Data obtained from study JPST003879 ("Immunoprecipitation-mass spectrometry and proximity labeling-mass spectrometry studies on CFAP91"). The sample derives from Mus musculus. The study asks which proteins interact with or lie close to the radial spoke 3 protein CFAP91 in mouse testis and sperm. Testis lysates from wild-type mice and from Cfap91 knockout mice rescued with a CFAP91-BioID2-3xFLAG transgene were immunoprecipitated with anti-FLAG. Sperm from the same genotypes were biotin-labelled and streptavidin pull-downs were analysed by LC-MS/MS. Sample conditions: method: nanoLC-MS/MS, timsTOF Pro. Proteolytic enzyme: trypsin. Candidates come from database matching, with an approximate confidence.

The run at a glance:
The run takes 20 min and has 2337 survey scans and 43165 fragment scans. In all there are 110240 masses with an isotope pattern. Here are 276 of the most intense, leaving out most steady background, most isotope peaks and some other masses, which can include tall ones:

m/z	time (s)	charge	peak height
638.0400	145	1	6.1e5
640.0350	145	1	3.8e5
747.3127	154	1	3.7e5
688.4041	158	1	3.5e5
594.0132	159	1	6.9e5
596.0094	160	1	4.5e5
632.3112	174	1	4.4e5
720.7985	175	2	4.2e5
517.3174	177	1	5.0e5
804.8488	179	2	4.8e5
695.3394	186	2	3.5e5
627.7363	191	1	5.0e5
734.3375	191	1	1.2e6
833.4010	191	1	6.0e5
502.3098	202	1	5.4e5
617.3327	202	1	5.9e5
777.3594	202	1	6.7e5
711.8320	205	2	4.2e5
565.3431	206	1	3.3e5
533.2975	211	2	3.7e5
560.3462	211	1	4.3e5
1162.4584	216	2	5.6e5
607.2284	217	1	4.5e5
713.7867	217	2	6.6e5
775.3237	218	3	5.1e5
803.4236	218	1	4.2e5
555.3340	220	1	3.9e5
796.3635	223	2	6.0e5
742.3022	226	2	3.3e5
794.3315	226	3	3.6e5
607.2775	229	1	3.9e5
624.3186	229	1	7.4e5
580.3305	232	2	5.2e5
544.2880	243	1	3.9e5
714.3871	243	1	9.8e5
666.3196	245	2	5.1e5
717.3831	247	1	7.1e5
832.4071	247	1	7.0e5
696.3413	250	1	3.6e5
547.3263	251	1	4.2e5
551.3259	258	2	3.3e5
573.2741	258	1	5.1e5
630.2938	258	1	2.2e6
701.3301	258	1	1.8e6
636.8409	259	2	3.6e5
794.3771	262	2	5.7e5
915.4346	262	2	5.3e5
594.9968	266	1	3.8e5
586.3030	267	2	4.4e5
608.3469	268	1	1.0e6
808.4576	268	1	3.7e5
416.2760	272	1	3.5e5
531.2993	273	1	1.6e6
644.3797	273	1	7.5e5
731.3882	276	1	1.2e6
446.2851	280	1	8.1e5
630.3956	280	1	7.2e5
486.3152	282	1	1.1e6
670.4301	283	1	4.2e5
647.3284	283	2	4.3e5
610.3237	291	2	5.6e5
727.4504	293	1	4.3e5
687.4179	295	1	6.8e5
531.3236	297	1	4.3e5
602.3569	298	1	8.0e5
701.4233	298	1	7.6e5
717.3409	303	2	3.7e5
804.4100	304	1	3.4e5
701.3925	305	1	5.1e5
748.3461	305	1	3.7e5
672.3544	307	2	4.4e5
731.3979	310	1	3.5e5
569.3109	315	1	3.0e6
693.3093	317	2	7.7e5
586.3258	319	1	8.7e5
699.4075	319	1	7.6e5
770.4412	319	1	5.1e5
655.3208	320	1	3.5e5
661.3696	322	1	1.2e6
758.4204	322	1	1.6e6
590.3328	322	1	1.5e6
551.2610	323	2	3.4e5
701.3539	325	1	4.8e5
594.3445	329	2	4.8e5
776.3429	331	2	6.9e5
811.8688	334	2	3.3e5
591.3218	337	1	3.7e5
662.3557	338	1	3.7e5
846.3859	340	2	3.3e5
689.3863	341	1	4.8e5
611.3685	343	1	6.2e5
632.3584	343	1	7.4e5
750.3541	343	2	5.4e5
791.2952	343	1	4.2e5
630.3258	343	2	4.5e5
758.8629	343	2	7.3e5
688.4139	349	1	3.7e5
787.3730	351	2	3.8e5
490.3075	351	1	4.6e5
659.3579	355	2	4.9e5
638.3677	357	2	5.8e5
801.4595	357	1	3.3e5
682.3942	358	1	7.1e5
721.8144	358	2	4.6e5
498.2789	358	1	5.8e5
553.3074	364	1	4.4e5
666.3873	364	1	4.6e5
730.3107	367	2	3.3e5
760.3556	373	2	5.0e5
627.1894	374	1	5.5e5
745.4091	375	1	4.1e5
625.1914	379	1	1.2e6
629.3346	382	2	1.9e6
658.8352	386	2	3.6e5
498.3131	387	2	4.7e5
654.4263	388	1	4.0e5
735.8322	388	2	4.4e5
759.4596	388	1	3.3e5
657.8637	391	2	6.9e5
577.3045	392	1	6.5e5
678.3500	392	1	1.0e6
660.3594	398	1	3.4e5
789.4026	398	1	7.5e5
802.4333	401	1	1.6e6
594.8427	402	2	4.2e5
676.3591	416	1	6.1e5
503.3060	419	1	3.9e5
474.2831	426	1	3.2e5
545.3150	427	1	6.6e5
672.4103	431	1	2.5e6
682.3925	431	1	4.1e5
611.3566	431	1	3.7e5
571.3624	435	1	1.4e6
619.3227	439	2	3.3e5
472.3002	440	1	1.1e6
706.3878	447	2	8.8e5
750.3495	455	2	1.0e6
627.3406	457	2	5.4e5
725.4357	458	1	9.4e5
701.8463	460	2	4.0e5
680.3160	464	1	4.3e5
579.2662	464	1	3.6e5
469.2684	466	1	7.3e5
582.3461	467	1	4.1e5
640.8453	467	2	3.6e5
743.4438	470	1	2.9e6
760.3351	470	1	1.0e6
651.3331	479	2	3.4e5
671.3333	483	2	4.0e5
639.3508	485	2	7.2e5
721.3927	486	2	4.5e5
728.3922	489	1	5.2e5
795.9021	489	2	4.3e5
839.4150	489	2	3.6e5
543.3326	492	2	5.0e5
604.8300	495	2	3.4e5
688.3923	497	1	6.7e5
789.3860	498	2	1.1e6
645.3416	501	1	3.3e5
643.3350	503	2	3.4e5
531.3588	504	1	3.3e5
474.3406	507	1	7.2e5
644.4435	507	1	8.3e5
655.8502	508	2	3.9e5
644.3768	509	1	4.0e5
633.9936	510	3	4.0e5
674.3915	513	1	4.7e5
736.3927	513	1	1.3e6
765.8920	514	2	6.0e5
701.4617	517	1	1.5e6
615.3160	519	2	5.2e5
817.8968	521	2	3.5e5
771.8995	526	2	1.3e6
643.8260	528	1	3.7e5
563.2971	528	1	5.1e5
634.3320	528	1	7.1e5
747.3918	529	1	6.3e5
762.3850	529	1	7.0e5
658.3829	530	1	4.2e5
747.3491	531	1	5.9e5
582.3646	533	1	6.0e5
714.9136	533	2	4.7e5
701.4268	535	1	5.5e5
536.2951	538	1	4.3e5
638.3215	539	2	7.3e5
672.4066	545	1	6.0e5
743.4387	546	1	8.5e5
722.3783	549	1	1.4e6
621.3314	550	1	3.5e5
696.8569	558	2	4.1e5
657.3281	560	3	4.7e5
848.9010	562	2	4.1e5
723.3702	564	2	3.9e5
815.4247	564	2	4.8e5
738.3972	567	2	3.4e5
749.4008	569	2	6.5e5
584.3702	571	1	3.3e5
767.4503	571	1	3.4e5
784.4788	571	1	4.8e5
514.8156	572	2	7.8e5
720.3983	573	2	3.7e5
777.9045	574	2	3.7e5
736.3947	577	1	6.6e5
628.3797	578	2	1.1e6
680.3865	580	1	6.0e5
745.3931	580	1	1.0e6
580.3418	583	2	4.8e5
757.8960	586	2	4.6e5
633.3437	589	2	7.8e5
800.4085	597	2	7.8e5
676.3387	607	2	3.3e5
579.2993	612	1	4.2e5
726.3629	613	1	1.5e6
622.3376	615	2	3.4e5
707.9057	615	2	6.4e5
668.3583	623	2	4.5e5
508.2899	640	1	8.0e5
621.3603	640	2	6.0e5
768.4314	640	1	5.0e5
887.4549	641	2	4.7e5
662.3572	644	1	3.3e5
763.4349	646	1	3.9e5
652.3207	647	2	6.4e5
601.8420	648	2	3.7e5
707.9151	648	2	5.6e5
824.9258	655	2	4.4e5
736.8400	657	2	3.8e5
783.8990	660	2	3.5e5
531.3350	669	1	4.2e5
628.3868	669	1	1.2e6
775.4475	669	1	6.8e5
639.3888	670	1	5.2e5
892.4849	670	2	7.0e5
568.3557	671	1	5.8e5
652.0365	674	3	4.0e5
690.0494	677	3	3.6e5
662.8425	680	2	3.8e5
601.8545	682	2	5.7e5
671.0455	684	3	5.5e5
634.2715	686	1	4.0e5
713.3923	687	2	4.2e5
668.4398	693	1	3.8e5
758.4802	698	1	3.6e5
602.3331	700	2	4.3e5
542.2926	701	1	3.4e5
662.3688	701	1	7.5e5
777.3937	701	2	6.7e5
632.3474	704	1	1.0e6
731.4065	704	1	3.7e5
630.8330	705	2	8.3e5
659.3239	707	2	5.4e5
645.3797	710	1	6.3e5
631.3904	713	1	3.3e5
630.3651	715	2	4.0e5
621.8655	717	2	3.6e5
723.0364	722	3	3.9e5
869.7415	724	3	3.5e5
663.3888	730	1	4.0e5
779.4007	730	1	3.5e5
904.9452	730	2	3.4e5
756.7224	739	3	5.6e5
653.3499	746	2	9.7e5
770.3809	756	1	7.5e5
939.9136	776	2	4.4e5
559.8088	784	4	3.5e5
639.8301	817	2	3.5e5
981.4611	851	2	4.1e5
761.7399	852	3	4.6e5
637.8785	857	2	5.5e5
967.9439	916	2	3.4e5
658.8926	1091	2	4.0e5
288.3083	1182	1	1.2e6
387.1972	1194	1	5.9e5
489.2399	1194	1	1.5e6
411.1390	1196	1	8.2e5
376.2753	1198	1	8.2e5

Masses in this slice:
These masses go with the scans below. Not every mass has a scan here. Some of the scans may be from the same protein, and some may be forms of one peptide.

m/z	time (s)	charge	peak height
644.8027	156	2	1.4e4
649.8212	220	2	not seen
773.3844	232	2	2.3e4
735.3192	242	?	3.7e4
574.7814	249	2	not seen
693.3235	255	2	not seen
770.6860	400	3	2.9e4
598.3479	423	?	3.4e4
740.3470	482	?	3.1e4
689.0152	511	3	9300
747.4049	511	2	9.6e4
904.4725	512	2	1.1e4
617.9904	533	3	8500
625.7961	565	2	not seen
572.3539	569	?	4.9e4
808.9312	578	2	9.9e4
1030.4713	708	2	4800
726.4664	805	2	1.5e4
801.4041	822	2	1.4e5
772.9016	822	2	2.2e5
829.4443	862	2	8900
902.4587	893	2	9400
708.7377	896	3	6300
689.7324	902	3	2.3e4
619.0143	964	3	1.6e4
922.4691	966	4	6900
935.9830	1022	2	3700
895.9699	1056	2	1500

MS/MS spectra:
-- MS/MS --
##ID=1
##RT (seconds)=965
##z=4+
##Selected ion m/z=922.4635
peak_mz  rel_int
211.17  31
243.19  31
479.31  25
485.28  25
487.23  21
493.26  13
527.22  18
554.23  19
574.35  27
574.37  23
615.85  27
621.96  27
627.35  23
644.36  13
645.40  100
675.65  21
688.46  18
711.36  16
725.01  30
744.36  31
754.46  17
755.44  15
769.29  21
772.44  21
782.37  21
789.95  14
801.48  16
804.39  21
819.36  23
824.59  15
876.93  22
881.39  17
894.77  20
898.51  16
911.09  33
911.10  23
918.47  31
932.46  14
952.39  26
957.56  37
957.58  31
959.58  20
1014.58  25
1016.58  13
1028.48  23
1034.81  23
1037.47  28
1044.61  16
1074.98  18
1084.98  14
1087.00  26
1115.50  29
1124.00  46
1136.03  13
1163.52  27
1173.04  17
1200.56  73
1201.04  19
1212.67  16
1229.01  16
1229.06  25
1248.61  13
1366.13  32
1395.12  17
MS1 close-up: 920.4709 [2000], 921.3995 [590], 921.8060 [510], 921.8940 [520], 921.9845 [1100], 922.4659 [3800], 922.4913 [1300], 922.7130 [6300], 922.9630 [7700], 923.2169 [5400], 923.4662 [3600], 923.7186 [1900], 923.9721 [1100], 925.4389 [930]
Identified fragments: [(1124.00, "b21^2"), (957.58, "y10"), (1115.50, "b21-NH3^2"), (1163.52, "b22-H2O^2"), (615.85, "y12^2"), (1229.06, "b23^2"), (801.48, "y8"), (1212.67, "y12-H2O"), (1044.61, "y11")]
Assignment: (cam)-LGVNPTSC(cam)HGWVLGEHGDSSVPIWSGVNVAGVTLK
Reliability: less likely
Also possible: LGVNPTSC(cam)HGWVLGEH(cam)GDSSVPIWSGVNVAGVTLK, less likely
Protein: L-lactate dehydrogenase C chain (Ldhc, P00342), if the peptide is right

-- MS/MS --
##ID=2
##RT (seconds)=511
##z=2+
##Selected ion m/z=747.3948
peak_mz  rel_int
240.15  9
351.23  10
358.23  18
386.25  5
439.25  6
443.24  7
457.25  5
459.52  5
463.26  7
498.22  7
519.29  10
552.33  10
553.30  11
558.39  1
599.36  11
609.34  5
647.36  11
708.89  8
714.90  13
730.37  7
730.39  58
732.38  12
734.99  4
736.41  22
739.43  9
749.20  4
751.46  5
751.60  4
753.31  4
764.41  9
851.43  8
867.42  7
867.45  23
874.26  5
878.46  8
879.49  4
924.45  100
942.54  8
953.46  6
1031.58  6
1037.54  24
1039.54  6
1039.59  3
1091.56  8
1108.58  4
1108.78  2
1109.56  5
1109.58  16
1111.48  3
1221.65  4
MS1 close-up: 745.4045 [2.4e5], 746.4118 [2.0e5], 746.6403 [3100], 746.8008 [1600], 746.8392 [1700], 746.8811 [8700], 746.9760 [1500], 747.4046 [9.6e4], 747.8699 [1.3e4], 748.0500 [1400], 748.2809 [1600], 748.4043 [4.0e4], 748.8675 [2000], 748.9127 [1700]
Identified fragments: [(924.45, "y10"), (730.39, "y8"), (1037.54, "y11"), (867.45, "y9"), (736.41, "a9"), (764.41, "b9"), (1091.56, "y12-NH3"), (1031.58, "b12"), (609.34, "b8-H2O"), (1108.58, "y12"), (1221.65, "y13")]
Assignment: SGGAIALGHPLGGSGSR
Reliability: highly likely
Protein: 3-ketoacyl-CoA thiolase, mitochondrial (Acaa2, Q8BWT1)

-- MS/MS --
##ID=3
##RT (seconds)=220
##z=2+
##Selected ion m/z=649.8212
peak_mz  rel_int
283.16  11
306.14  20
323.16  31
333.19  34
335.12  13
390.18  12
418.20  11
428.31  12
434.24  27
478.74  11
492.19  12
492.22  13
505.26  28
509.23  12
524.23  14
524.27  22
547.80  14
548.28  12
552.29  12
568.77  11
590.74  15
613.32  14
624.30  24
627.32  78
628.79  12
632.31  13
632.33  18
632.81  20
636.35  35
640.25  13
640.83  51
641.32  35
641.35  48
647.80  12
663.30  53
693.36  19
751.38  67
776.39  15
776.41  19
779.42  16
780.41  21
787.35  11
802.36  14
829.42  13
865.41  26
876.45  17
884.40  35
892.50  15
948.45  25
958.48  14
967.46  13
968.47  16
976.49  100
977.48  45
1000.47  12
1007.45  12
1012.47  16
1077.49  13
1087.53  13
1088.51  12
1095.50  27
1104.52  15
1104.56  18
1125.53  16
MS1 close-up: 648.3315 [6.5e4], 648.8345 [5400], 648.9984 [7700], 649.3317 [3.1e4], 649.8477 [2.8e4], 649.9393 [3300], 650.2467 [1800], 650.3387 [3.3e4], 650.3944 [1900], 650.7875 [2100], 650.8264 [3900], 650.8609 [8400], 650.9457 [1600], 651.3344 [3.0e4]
Identified fragments: [(976.49, "y9"), (751.38, "b6"), (663.30, "y6"), (640.83, "precursor-H2O^2"), (636.35, "b5"), (641.32, "precursor-NH3^2"), (505.26, "b4-H2O"), (1095.50, "b9"), (865.41, "b7"), (948.45, "b8-H2O"), (1104.56, "y10"), (776.39, "y7"), (958.48, "y9-H2O"), (1077.49, "b9-H2O"), (1087.53, "y10-NH3")]
Assignment: H(cam)QTVLDNTEGK
Reliability: about even
Also possible: (cam)-HQTVLDNTEGK, about even
Protein: Serotransferrin (Tf, Q921I1)

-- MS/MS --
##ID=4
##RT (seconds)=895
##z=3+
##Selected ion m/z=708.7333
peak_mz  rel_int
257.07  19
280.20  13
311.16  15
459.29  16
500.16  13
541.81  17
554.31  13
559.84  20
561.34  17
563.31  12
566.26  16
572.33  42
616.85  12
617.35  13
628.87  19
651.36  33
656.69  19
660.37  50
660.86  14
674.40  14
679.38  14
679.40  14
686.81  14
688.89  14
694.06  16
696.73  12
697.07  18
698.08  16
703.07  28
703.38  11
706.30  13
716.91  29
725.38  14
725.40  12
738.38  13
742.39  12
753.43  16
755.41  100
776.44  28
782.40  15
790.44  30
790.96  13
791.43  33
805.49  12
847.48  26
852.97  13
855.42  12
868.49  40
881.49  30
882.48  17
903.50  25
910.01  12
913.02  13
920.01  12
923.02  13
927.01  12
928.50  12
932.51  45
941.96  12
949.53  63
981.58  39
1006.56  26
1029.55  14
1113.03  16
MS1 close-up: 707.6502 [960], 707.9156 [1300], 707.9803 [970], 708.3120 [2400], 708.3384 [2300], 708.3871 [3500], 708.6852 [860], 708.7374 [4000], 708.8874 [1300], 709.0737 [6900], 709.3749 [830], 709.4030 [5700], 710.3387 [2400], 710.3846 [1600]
Identified fragments: [(755.41, "b7"), (949.53, "y9"), (660.37, "b12^2"), (932.51, "y9-NH3"), (868.49, "b8"), (981.58, "b9"), (651.36, "b12-H2O^2"), (881.49, "b16-H2O^2"), (790.44, "b14^2"), (716.91, "b13^2"), (703.07, "precursor-NH3^3"), (628.87, "y11^2"), (674.40, "y6-H2O"), (790.96, "y14-NH3^2"), (738.38, "b7-NH3"), (617.35, "b11^2 M+1"), (616.85, "b11^2"), (805.49, "y7"), (563.31, "y10-H2O^2")]
Assignment: LRGEALDLLH(cam)GSLFLSTPK
Reliability: about even
Protein: L-lactate dehydrogenase C chain (Ldhc, P00342), if the peptide is right

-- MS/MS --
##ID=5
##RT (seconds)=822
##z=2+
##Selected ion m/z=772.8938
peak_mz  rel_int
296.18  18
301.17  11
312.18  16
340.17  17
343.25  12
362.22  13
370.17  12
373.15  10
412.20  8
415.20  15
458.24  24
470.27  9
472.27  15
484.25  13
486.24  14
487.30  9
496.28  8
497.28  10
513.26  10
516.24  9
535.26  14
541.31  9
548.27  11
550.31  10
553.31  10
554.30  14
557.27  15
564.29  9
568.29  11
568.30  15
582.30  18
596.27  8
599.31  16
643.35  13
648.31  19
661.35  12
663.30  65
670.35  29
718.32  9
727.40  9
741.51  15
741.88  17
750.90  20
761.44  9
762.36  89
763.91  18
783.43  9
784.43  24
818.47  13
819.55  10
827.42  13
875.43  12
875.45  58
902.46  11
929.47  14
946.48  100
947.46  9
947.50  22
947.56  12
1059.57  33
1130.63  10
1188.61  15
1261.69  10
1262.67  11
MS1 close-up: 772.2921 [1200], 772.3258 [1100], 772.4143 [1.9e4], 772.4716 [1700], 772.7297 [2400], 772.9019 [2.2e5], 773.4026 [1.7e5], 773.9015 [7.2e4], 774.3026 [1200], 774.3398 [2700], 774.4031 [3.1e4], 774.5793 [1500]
Identified fragments: [(946.48, "y9"), (762.36, "y7"), (663.30, "y6"), (875.45, "y8"), (1059.57, "y10"), (670.35, "b7"), (599.31, "b6"), (1188.61, "y11"), (929.47, "y9-NH3"), (548.27, "y5"), (783.43, "b8")]
Assignment: GLADELALVDADTNK
Reliability: almost certain
Protein: L-lactate dehydrogenase C chain (Ldhc, P00342)

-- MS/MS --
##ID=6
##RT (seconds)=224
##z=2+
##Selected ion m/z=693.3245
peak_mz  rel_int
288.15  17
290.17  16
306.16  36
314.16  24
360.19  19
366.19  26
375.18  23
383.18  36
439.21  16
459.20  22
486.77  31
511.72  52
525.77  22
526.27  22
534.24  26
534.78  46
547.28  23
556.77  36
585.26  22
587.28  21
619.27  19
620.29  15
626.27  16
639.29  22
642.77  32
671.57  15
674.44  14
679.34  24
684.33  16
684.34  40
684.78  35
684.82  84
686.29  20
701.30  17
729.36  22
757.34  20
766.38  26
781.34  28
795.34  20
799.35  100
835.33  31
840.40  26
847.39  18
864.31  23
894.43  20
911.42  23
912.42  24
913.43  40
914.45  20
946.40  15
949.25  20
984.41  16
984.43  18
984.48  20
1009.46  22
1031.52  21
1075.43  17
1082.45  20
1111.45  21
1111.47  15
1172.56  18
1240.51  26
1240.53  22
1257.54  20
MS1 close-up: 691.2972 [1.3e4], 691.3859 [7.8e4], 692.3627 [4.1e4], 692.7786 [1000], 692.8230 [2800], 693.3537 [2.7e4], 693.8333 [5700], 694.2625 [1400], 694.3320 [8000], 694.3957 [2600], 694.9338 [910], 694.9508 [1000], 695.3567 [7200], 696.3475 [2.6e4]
Identified fragments: -
Assignment: not identified

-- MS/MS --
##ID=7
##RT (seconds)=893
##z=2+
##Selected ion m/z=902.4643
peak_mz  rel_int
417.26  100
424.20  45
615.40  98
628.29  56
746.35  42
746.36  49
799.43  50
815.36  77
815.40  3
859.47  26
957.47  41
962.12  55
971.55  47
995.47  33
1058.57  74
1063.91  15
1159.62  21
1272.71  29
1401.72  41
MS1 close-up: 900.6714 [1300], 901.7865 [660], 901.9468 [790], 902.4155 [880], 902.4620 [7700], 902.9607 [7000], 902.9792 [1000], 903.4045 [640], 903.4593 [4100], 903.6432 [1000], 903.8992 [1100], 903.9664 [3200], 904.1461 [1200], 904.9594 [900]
Identified fragments: [(815.36, "b7-H2O"), (1058.57, "y9"), (971.55, "y8"), (746.35, "b6"), (1272.71, "y11"), (1159.62, "y10")]
Assignment: EIC(cam)ELTSIDQVVLER
Reliability: highly likely
Protein: Unconventional myosin-Ib (Myo1b, P46735)

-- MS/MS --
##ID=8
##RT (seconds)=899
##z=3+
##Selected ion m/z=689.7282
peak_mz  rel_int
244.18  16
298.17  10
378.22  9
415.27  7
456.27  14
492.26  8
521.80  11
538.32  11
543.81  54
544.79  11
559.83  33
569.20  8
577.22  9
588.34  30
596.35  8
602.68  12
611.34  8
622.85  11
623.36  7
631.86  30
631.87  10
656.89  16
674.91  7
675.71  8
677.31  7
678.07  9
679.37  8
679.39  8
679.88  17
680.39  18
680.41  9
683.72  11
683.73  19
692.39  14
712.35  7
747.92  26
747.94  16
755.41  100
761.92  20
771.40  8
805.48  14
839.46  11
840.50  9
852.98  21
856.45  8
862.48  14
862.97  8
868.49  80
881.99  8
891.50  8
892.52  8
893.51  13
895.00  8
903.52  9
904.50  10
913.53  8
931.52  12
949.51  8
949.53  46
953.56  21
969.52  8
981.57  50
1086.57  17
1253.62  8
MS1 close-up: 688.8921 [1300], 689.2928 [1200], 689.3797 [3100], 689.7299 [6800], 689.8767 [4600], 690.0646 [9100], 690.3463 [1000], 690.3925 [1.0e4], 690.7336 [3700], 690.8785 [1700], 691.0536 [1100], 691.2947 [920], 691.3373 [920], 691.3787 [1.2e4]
Identified fragments: [(755.41, "b7"), (868.49, "b8"), (543.81, "y10^2"), (981.57, "b9"), (949.53, "y9"), (559.83, "b10^2"), (631.86, "b12^2"), (588.34, "b11^2"), (852.98, "b16-H2O^2"), (761.92, "b14^2"), (680.39, "b13-NH3^2 M+1"), (679.88, "b13-NH3^2"), (1086.57, "y10"), (656.89, "y12^2"), (692.39, "y6"), (805.48, "y7"), (862.48, "y16-NH3^2"), (931.52, "y9-H2O"), (683.72, "precursor-H2O^3"), (622.85, "b12-H2O^2"), (840.50, "a8"), (892.52, "y8"), (679.39, "b13-H2O^2")]
Assignment: LRGEALDLLHGSLFLSTPK
Reliability: highly likely
Protein: L-lactate dehydrogenase C chain (Ldhc, P00342)

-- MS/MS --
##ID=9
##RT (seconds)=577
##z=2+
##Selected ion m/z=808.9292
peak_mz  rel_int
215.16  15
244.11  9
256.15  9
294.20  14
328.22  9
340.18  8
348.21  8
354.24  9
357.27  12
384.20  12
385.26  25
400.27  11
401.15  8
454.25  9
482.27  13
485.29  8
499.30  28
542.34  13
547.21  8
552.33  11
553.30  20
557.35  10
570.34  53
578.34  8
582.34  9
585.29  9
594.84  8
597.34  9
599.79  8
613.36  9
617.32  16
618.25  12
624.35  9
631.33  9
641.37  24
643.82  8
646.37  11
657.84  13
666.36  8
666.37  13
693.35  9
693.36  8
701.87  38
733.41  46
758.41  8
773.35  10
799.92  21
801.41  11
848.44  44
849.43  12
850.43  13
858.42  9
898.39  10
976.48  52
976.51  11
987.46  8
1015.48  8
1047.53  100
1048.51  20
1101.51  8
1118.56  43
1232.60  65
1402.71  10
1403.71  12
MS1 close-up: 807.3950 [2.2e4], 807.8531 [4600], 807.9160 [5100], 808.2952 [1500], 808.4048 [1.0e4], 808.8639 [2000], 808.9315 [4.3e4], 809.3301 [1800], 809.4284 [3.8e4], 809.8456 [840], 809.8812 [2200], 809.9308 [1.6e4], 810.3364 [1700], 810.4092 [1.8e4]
Identified fragments: -
Assignment: none found

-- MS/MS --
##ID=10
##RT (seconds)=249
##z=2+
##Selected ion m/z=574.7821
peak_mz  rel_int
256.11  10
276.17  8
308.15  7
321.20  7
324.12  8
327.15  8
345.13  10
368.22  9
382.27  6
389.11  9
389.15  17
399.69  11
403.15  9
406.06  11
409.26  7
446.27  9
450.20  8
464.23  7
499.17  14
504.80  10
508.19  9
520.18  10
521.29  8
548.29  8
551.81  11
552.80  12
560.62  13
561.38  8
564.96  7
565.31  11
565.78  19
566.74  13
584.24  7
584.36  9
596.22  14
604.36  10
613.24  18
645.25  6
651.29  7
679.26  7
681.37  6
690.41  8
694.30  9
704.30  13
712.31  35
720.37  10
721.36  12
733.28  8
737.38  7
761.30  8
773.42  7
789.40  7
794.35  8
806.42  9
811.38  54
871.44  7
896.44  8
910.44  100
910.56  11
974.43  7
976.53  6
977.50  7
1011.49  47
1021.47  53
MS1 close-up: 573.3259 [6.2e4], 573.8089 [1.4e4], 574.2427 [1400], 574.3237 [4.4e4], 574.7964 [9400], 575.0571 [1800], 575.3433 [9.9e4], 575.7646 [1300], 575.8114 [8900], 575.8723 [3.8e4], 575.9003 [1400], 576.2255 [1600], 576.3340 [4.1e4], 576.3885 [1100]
Identified fragments: [(910.44, "y7"), (811.38, "y6"), (1011.49, "y8"), (712.31, "y5"), (565.78, "precursor-H2O^2"), (613.24, "y4"), (596.22, "y4-NH3"), (694.30, "y5-H2O"), (794.35, "y6-NH3"), (974.43, "b8"), (681.37, "b6-H2O")]
Assignment: HTVVVYC(cam)DR
Reliability: highly likely
Protein: Dephospho-CoA kinase domain-containing protein (Dcakd, Q8BHC4)

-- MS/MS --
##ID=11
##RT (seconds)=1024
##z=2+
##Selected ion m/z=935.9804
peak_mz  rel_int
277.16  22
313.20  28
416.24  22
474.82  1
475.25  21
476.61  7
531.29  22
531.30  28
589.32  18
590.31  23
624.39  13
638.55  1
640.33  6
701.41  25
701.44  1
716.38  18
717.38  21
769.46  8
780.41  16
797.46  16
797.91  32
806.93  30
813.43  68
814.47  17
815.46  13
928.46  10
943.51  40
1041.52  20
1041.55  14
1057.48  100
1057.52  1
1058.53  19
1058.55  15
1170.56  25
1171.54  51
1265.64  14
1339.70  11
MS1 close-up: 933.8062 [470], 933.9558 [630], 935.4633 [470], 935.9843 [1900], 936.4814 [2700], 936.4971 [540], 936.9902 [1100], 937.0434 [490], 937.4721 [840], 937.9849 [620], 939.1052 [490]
Identified fragments: [(1057.48, "y10"), (813.43, "y8"), (943.51, "b9"), (1170.56, "y11"), (701.41, "b7"), (531.29, "y5"), (1041.52, "b10-NH3"), (716.38, "y7"), (814.47, "b8"), (797.46, "b8-NH3"), (1058.55, "b10"), (1265.64, "y12-H2O"), (928.46, "y9")]
Assignment: AGALFQLLEDPGQAVADR
Reliability: highly likely
Protein: Tubulin polyglutamylase complex subunit 1 (Tpgs1, Q99MS8)

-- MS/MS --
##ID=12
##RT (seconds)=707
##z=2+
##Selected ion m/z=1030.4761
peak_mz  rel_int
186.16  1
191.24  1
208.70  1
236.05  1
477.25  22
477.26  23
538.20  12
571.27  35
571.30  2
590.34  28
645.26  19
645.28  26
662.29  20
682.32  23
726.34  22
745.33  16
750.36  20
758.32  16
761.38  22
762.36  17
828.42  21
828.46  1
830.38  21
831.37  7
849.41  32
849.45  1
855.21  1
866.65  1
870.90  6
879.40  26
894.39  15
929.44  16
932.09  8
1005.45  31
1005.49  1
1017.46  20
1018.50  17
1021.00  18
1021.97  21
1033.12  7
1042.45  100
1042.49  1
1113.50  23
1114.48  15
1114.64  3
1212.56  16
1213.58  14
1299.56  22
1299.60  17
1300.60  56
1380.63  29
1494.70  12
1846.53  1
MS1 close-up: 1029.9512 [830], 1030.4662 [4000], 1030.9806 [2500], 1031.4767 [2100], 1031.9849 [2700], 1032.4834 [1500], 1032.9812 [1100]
Identified fragments: [(1042.45, "y9"), (1380.63, "y13-H2O"), (879.40, "y8"), (1113.50, "y10"), (477.25, "y5"), (830.38, "b8-H2O"), (1021.97, "precursor-NH3^2"), (750.36, "y7"), (662.29, "b6"), (645.26, "b6-NH3"), (1018.50, "b10"), (1299.60, "y12"), (929.44, "b9-H2O"), (1212.56, "y11"), (1494.70, "y14-H2O"), (831.37, "b8-NH3"), (870.90, "y16^2")]
Assignment: TAFNNNVSVAYEC(cam)LSASGR
Reliability: almost certain
Protein: Tubulin polyglutamylase complex subunit 1 (Tpgs1, Q99MS8)

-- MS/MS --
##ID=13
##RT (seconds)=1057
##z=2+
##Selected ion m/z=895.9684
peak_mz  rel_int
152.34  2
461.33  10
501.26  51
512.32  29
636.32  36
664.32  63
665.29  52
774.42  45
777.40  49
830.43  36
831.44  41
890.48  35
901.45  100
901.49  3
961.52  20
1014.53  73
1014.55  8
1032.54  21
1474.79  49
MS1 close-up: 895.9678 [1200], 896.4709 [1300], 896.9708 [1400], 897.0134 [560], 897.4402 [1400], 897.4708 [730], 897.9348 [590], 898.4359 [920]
Identified fragments: [(901.45, "y9"), (664.32, "b5"), (501.26, "b4"), (1474.79, "y14"), (777.40, "b6"), (830.43, "y8"), (636.32, "a5"), (890.48, "b7"), (961.52, "b8"), (1014.55, "y10")]
Assignment: (cam)-VC(cam)ALYILAGTVDDVPK
Reliability: about even
Protein: Malectin (Mlec, Q6ZQI3), if the peptide is right

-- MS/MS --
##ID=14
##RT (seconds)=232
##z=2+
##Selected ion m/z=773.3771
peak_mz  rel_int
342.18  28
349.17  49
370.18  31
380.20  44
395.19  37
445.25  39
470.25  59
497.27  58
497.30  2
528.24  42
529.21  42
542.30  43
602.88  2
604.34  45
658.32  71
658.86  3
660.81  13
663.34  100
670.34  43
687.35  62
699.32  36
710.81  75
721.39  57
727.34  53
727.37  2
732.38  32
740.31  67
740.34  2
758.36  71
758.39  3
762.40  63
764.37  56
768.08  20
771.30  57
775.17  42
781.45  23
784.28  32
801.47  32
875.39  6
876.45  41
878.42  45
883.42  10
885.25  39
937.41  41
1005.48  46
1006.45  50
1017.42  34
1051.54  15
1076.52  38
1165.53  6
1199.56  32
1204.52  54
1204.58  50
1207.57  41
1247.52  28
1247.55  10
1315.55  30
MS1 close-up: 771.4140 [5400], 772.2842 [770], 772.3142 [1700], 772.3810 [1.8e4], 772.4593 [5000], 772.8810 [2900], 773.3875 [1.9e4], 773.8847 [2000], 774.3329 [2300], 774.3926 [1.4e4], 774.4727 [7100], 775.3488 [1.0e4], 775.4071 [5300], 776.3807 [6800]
Identified fragments: [(663.34, "y6"), (762.40, "y7"), (764.37, "precursor-H2O^2"), (1204.58, "y11"), (1005.48, "y9"), (876.45, "y8"), (1076.52, "y10"), (1199.56, "b11"), (883.42, "b8")]
Assignment: NVQQAENVSQTAEK
Reliability: almost certain
Protein: Coiled-coil domain-containing protein 14 (Ccdc14, Q8K2J4)

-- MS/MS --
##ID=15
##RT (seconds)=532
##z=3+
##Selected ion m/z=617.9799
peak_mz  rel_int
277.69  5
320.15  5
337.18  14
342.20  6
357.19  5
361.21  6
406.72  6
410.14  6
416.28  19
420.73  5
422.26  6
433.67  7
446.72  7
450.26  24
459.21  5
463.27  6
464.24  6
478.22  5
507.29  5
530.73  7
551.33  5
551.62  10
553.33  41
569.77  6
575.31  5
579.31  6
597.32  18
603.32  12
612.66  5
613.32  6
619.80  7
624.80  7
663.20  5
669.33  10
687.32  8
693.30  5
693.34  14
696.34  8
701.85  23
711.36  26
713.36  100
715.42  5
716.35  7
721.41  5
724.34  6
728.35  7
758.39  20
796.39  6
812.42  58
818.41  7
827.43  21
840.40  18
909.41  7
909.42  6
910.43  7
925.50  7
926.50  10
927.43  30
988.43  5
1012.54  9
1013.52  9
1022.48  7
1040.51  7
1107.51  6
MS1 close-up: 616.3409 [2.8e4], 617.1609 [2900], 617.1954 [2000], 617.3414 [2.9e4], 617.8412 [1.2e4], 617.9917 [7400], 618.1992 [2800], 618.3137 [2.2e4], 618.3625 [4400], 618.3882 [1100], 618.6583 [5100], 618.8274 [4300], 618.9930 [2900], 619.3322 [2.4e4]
Identified fragments: [(713.36, "y5"), (812.42, "y6"), (927.43, "b8"), (711.36, "b6"), (701.85, "y11^2"), (758.39, "y12^2"), (597.32, "b5"), (840.40, "b7"), (1012.54, "y8"), (1040.51, "b9"), (619.80, "y10-NH3^2"), (818.41, "y13-NH3^2"), (925.50, "y7"), (909.42, "b8-H2O"), (579.31, "b5-H2O")]
Assignment: (cam)-AAHIFNESLVC(cam)HQIR
Reliability: less likely
Also possible: AAH(cam)IFNESLVC(cam)HQIR, less likely
Protein: Unconventional myosin-Ib (Myo1b, P46735), if the peptide is right

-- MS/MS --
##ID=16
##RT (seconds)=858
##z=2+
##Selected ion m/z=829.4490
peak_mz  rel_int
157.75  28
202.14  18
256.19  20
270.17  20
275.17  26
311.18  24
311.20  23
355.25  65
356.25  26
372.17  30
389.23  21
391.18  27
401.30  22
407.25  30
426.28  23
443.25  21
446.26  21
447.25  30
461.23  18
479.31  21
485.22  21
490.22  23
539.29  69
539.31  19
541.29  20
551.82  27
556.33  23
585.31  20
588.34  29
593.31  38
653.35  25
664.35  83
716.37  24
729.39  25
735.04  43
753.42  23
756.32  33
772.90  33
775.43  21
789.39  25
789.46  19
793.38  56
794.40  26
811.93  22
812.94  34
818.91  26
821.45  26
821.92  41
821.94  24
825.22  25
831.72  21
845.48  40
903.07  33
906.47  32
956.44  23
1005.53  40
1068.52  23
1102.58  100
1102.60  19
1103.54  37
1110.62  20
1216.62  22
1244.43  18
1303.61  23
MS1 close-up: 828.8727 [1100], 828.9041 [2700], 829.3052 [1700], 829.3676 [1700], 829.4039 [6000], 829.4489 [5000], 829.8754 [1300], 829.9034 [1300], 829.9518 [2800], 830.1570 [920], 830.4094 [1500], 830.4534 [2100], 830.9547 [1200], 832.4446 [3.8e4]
Identified fragments: -
Assignment: no reliable match

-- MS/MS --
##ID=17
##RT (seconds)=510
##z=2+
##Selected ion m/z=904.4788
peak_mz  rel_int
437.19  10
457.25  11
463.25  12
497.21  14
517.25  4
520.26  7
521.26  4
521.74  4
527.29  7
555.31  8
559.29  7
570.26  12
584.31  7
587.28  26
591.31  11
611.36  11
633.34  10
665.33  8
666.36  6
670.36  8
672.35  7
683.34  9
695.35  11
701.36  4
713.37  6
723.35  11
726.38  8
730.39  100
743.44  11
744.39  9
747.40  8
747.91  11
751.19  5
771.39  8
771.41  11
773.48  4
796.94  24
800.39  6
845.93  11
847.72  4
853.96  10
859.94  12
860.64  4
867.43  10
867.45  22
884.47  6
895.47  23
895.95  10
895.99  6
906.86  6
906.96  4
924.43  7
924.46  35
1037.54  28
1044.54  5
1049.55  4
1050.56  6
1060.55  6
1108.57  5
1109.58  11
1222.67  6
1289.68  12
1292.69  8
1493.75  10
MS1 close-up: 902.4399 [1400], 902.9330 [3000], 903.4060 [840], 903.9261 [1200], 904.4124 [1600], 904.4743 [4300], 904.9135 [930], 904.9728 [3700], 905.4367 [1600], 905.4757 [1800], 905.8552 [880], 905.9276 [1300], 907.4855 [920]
Against scan 2, this peptide measures about 314.17 Da heavier. Shared peaks include scan 2's y8, y9, y10, y11 and y12.
Identified fragments: [(730.39, "y8"), (924.46, "y10"), (1037.54, "y11"), (587.28, "b7"), (796.94, "y18^2"), (895.47, "precursor-H2O^2"), (867.45, "y9"), (570.26, "b7-NH3"), (695.35, "y16-NH3^2"), (853.96, "y19^2"), (895.95, "precursor-NH3^2"), (1493.75, "y17"), (683.34, "b8-NH3"), (747.40, "y17^2"), (1292.69, "y14"), (771.39, "b9"), (1060.55, "b12-H2O"), (884.47, "b10"), (713.37, "y8-NH3"), (666.36, "y15-H2O^2"), (1108.57, "y12")]
Assignment: TNVSGGAIALGHPLGGSGSR
Reliability: almost certain
Protein: 3-ketoacyl-CoA thiolase, mitochondrial (Acaa2, Q8BWT1)

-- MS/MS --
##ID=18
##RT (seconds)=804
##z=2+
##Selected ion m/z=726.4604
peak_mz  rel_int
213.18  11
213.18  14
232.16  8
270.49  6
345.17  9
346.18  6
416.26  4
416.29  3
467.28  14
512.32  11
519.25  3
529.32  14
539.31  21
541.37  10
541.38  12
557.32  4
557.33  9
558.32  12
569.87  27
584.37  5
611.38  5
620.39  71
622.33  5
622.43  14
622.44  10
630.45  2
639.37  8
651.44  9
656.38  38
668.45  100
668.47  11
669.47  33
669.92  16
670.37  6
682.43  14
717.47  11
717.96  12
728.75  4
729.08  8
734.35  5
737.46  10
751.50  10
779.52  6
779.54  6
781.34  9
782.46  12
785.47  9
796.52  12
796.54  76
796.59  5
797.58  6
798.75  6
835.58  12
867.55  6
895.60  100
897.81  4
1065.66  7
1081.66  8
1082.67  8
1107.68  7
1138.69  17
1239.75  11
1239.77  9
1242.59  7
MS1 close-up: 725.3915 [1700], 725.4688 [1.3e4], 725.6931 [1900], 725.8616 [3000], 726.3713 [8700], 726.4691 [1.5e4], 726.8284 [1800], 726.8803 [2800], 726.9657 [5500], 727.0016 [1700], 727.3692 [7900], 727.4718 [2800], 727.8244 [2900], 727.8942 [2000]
Identified fragments: [(895.60, "y8"), (668.45, "y6"), (796.54, "y7"), (620.39, "y11^2"), (656.38, "b6"), (569.87, "y10^2"), (1138.69, "y10"), (669.92, "y12^2"), (717.47, "precursor-H2O^2"), (1239.77, "y11"), (1107.68, "b10"), (779.52, "y7-NH3"), (611.38, "y11-H2O^2"), (557.32, "b5")]
Assignment: LVTGWVKPIIIGR
Reliability: almost certain
Protein: Isocitrate dehydrogenase [NADP] cytoplasmic (Idh1, O88844)

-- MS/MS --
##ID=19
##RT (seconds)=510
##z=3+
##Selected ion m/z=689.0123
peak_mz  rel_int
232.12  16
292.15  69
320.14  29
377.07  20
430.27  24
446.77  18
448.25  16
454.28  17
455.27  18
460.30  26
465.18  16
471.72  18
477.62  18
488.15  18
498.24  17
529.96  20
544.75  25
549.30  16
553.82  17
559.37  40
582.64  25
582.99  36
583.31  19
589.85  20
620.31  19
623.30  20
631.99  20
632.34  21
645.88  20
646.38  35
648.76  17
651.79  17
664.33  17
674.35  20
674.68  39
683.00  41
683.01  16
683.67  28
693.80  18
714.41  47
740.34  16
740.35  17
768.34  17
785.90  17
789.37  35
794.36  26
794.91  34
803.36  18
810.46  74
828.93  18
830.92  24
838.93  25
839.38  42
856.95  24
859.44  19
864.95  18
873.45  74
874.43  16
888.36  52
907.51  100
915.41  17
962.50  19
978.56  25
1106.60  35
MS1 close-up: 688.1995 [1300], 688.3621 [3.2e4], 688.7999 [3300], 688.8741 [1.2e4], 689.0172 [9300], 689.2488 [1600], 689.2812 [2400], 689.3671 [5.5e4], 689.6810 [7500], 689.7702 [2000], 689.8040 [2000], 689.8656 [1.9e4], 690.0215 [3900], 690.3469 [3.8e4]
Identified fragments: [(907.51, "y8"), (810.46, "y7"), (873.45, "y16^2"), (888.36, "b7"), (714.41, "y13^2"), (683.00, "precursor-H2O^3"), (1106.60, "y10"), (794.36, "b14-H2O^2"), (978.56, "y9"), (828.93, "y15-H2O^2"), (864.95, "y16-NH3^2"), (803.36, "b14^2"), (785.90, "y14-NH3^2"), (553.82, "y10^2")]
Assignment: (cam)-DFASC(cam)HLAQAPNHVVVSR
Reliability: less likely
Also possible: D(cam)FASC(cam)HLAQAPNHVVVSR, less likely
Protein: Serotransferrin (Tf, Q921I1), if the peptide is right

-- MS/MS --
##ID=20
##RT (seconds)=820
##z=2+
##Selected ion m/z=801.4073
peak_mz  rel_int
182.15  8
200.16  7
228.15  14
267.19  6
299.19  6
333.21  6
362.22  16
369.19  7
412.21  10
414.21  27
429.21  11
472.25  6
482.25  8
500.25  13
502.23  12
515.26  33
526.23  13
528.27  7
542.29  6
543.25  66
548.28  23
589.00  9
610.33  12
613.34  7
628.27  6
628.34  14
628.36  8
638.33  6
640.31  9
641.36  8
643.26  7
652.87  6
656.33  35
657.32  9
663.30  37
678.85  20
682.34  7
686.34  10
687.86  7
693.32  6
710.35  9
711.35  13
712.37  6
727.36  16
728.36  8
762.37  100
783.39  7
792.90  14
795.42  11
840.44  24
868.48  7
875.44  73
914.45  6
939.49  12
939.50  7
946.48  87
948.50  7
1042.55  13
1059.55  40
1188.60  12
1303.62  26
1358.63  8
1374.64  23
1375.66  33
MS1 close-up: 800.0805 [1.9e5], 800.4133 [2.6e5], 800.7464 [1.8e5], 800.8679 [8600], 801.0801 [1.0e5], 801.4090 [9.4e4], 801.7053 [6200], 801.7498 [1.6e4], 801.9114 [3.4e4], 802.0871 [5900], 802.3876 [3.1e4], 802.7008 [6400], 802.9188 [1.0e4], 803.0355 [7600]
Relative to scan 5, this peptide measures about 57.03 Da heavier. The peaks in common include scan 5's y6, y7, y8, y9, y10 and y11. Moved by the same mass: that scan's b6 to 656.33, b7 to 727.36, b8 to 840.44.
Identified fragments: [(762.37, "y7"), (946.48, "y9"), (875.44, "y8"), (1059.55, "y10"), (663.30, "y6"), (656.33, "b6"), (1303.62, "y12"), (840.44, "b8"), (1374.64, "y13"), (678.85, "y13-H2O^2"), (727.36, "b7"), (792.90, "precursor-NH3^2"), (1042.55, "y10-NH3"), (1188.60, "y11"), (939.50, "b9"), (638.33, "b6-H2O")]
Assignment: (cam)-GLADELALVDADTNK
Reliability: more likely than not
Protein: L-lactate dehydrogenase C chain (Ldhc, P00342), if the peptide is right

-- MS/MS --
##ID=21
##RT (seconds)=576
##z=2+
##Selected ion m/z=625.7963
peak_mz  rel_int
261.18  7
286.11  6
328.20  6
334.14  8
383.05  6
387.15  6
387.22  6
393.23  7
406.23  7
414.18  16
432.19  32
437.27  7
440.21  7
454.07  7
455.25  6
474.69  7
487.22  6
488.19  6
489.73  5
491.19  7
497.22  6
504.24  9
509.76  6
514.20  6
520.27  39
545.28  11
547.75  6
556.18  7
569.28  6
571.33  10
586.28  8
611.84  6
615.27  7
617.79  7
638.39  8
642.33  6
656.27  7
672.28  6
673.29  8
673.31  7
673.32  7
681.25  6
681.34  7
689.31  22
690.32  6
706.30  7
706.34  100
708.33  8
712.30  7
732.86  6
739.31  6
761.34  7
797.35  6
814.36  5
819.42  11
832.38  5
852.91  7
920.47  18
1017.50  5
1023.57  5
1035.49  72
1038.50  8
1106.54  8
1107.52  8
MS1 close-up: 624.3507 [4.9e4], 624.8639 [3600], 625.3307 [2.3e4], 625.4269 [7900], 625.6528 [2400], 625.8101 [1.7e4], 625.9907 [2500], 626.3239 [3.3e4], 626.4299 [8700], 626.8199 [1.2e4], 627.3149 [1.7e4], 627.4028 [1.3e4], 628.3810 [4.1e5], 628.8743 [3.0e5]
Identified fragments: [(706.34, "y5"), (1035.49, "y8"), (689.31, "y5-NH3"), (920.47, "y7"), (819.42, "y6"), (1106.54, "y9"), (1017.50, "y8-H2O")]
Assignment: (cam)-SADTLWNMQK
Reliability: more likely than not
Protein: L-lactate dehydrogenase C chain (Ldhc, P00342), if the peptide is right

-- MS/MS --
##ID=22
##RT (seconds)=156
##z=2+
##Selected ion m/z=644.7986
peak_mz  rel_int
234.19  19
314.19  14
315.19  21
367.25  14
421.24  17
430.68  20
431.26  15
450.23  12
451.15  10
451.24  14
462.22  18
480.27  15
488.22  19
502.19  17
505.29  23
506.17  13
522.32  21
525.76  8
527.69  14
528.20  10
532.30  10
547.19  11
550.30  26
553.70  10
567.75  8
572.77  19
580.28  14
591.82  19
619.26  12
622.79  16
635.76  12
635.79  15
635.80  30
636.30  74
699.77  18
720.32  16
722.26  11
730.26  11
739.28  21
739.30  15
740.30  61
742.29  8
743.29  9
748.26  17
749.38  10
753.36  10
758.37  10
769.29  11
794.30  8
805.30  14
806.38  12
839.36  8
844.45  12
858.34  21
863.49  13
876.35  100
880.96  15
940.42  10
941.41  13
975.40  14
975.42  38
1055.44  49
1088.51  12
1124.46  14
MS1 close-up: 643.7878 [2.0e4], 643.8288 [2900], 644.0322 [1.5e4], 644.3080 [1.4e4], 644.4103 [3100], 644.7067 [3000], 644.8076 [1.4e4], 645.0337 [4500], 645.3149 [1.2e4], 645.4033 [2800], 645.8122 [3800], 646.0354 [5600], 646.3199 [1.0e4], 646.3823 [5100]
Identified fragments: [(876.35, "y7"), (1055.44, "b9"), (975.42, "y8"), (550.30, "b5"), (739.28, "y6"), (858.34, "y7-H2O"), (488.22, "y8^2"), (635.79, "precursor-H2O^2"), (1124.46, "b10-H2O"), (580.28, "y10^2"), (1088.51, "y9"), (722.26, "y6-NH3"), (532.30, "b5-H2O"), (940.42, "b8"), (839.36, "b7")]
Assignment: EALVHC(cam)ETDSK
Reliability: almost certain
Protein: Tetratricopeptide repeat protein 21B (Ttc21b, Q0HA38)

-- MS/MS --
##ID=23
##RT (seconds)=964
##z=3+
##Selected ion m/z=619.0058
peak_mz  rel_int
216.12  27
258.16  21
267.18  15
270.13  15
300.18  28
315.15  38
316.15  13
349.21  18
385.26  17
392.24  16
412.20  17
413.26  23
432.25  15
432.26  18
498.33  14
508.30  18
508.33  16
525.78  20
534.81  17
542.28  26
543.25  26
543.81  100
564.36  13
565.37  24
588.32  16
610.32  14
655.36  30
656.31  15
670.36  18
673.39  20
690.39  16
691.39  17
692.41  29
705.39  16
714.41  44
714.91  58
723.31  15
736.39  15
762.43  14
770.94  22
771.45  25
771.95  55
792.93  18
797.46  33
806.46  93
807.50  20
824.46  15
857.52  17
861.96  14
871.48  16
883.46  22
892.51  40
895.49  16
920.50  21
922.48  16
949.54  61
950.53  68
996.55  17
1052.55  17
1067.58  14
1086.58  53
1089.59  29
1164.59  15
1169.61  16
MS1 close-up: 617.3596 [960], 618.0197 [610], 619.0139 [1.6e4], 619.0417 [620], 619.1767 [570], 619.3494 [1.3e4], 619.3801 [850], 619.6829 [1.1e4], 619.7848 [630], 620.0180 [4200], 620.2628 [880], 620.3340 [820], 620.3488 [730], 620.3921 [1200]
Against scan 8, this peptide measures about 212.17 Da lighter. Recurring here: scan 8's y6, y8, y9, y10 and y10^2. Moved by the same mass: scan 8's b7 to 543.25 (b5 here), b8 to 656.31 (b6 here).
Identified fragments: [(543.81, "y10^2"), (806.46, "y15^2"), (949.54, "y9"), (714.91, "y13^2 M+1"), (1086.58, "y10"), (714.41, "y13^2"), (892.51, "y8"), (797.46, "y15-H2O^2"), (692.41, "y6"), (543.25, "b5"), (771.45, "y14^2 M+1"), (770.94, "y14^2"), (705.39, "y13-H2O^2"), (656.31, "b6"), (432.25, "y4"), (861.96, "y16-H2O^2"), (762.43, "y14-NH3^2")]
Assignment: (cam)-GEALDLLHGSLFLSTPK
Reliability: about even
Also possible: GE(cam)ALDLLHGSLFLSTPK, less likely
Protein: L-lactate dehydrogenase C chain (Ldhc, P00342), if the peptide is right

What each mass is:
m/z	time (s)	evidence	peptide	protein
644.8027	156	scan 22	EALVHC(cam)ETDSK	Ttc21b
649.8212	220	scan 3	H(cam)QTVLDNTEGK (site uncertain)	Tf
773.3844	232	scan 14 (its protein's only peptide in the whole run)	NVQQAENVSQTAEK	Ccdc14 (rests on one peptide)
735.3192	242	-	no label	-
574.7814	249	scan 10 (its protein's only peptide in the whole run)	HTVVVYC(cam)DR	Dcakd (rests on one peptide)
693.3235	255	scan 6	no label	-
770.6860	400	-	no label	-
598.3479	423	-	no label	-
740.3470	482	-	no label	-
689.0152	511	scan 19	(cam)-DFASC(cam)HLAQAPNHVVVSR (only a guess)	Tf, if the peptide is right
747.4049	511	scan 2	SGGAIALGHPLGGSGSR	Acaa2
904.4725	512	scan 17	TNVSGGAIALGHPLGGSGSR	Acaa2
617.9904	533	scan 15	(cam)-AAHIFNESLVC(cam)HQIR (only a guess)	Myo1b, if the peptide is right
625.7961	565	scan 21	(cam)-SADTLWNMQK (uncertain)	Ldhc, if the peptide is right
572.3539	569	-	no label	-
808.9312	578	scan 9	no label	-
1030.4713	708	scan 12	TAFNNNVSVAYEC(cam)LSASGR	Tpgs1
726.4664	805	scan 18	LVTGWVKPIIIGR	Idh1
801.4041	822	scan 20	(cam)-GLADELALVDADTNK (uncertain)	Ldhc, if the peptide is right
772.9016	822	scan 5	GLADELALVDADTNK	Ldhc
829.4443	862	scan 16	no label	-
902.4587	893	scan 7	EIC(cam)ELTSIDQVVLER	Myo1b
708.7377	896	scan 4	LRGEALDLLH(cam)GSLFLSTPK (only a guess)	Ldhc, if the peptide is right
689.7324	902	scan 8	LRGEALDLLHGSLFLSTPK	Ldhc
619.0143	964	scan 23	(cam)-GEALDLLHGSLFLSTPK (uncertain)	Ldhc, if the peptide is right
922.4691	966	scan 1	(cam)-LGVNPTSC(cam)HGWVLGEHGDSSVPIWSGVNVAGVTLK (only a guess)	Ldhc, if the peptide is right
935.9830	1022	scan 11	AGALFQLLEDPGQAVADR	Tpgs1
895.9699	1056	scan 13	(cam)-VC(cam)ALYILAGTVDDVPK (only a guess)	Mlec, if the peptide is right

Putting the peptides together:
- Scans 2 and 17: 2 peptides of 3-ketoacyl-CoA thiolase, mitochondrial (Acaa2, Q8BWT1). These scans cover residues 341-360 of its 397 residues.
- Scans 5 and 8: 2 peptides of L-lactate dehydrogenase C chain (Ldhc, P00342). These scans cover residues 43-76 of its 332 residues. Scans 1, 4, 20, 21 and 23 may belong here too.
- Scans 11 and 12: 2 peptides of Tubulin polyglutamylase complex subunit 1 (Tpgs1, Q99MS8). These scans cover residues 126-144 and 210-227 of its 303 residues.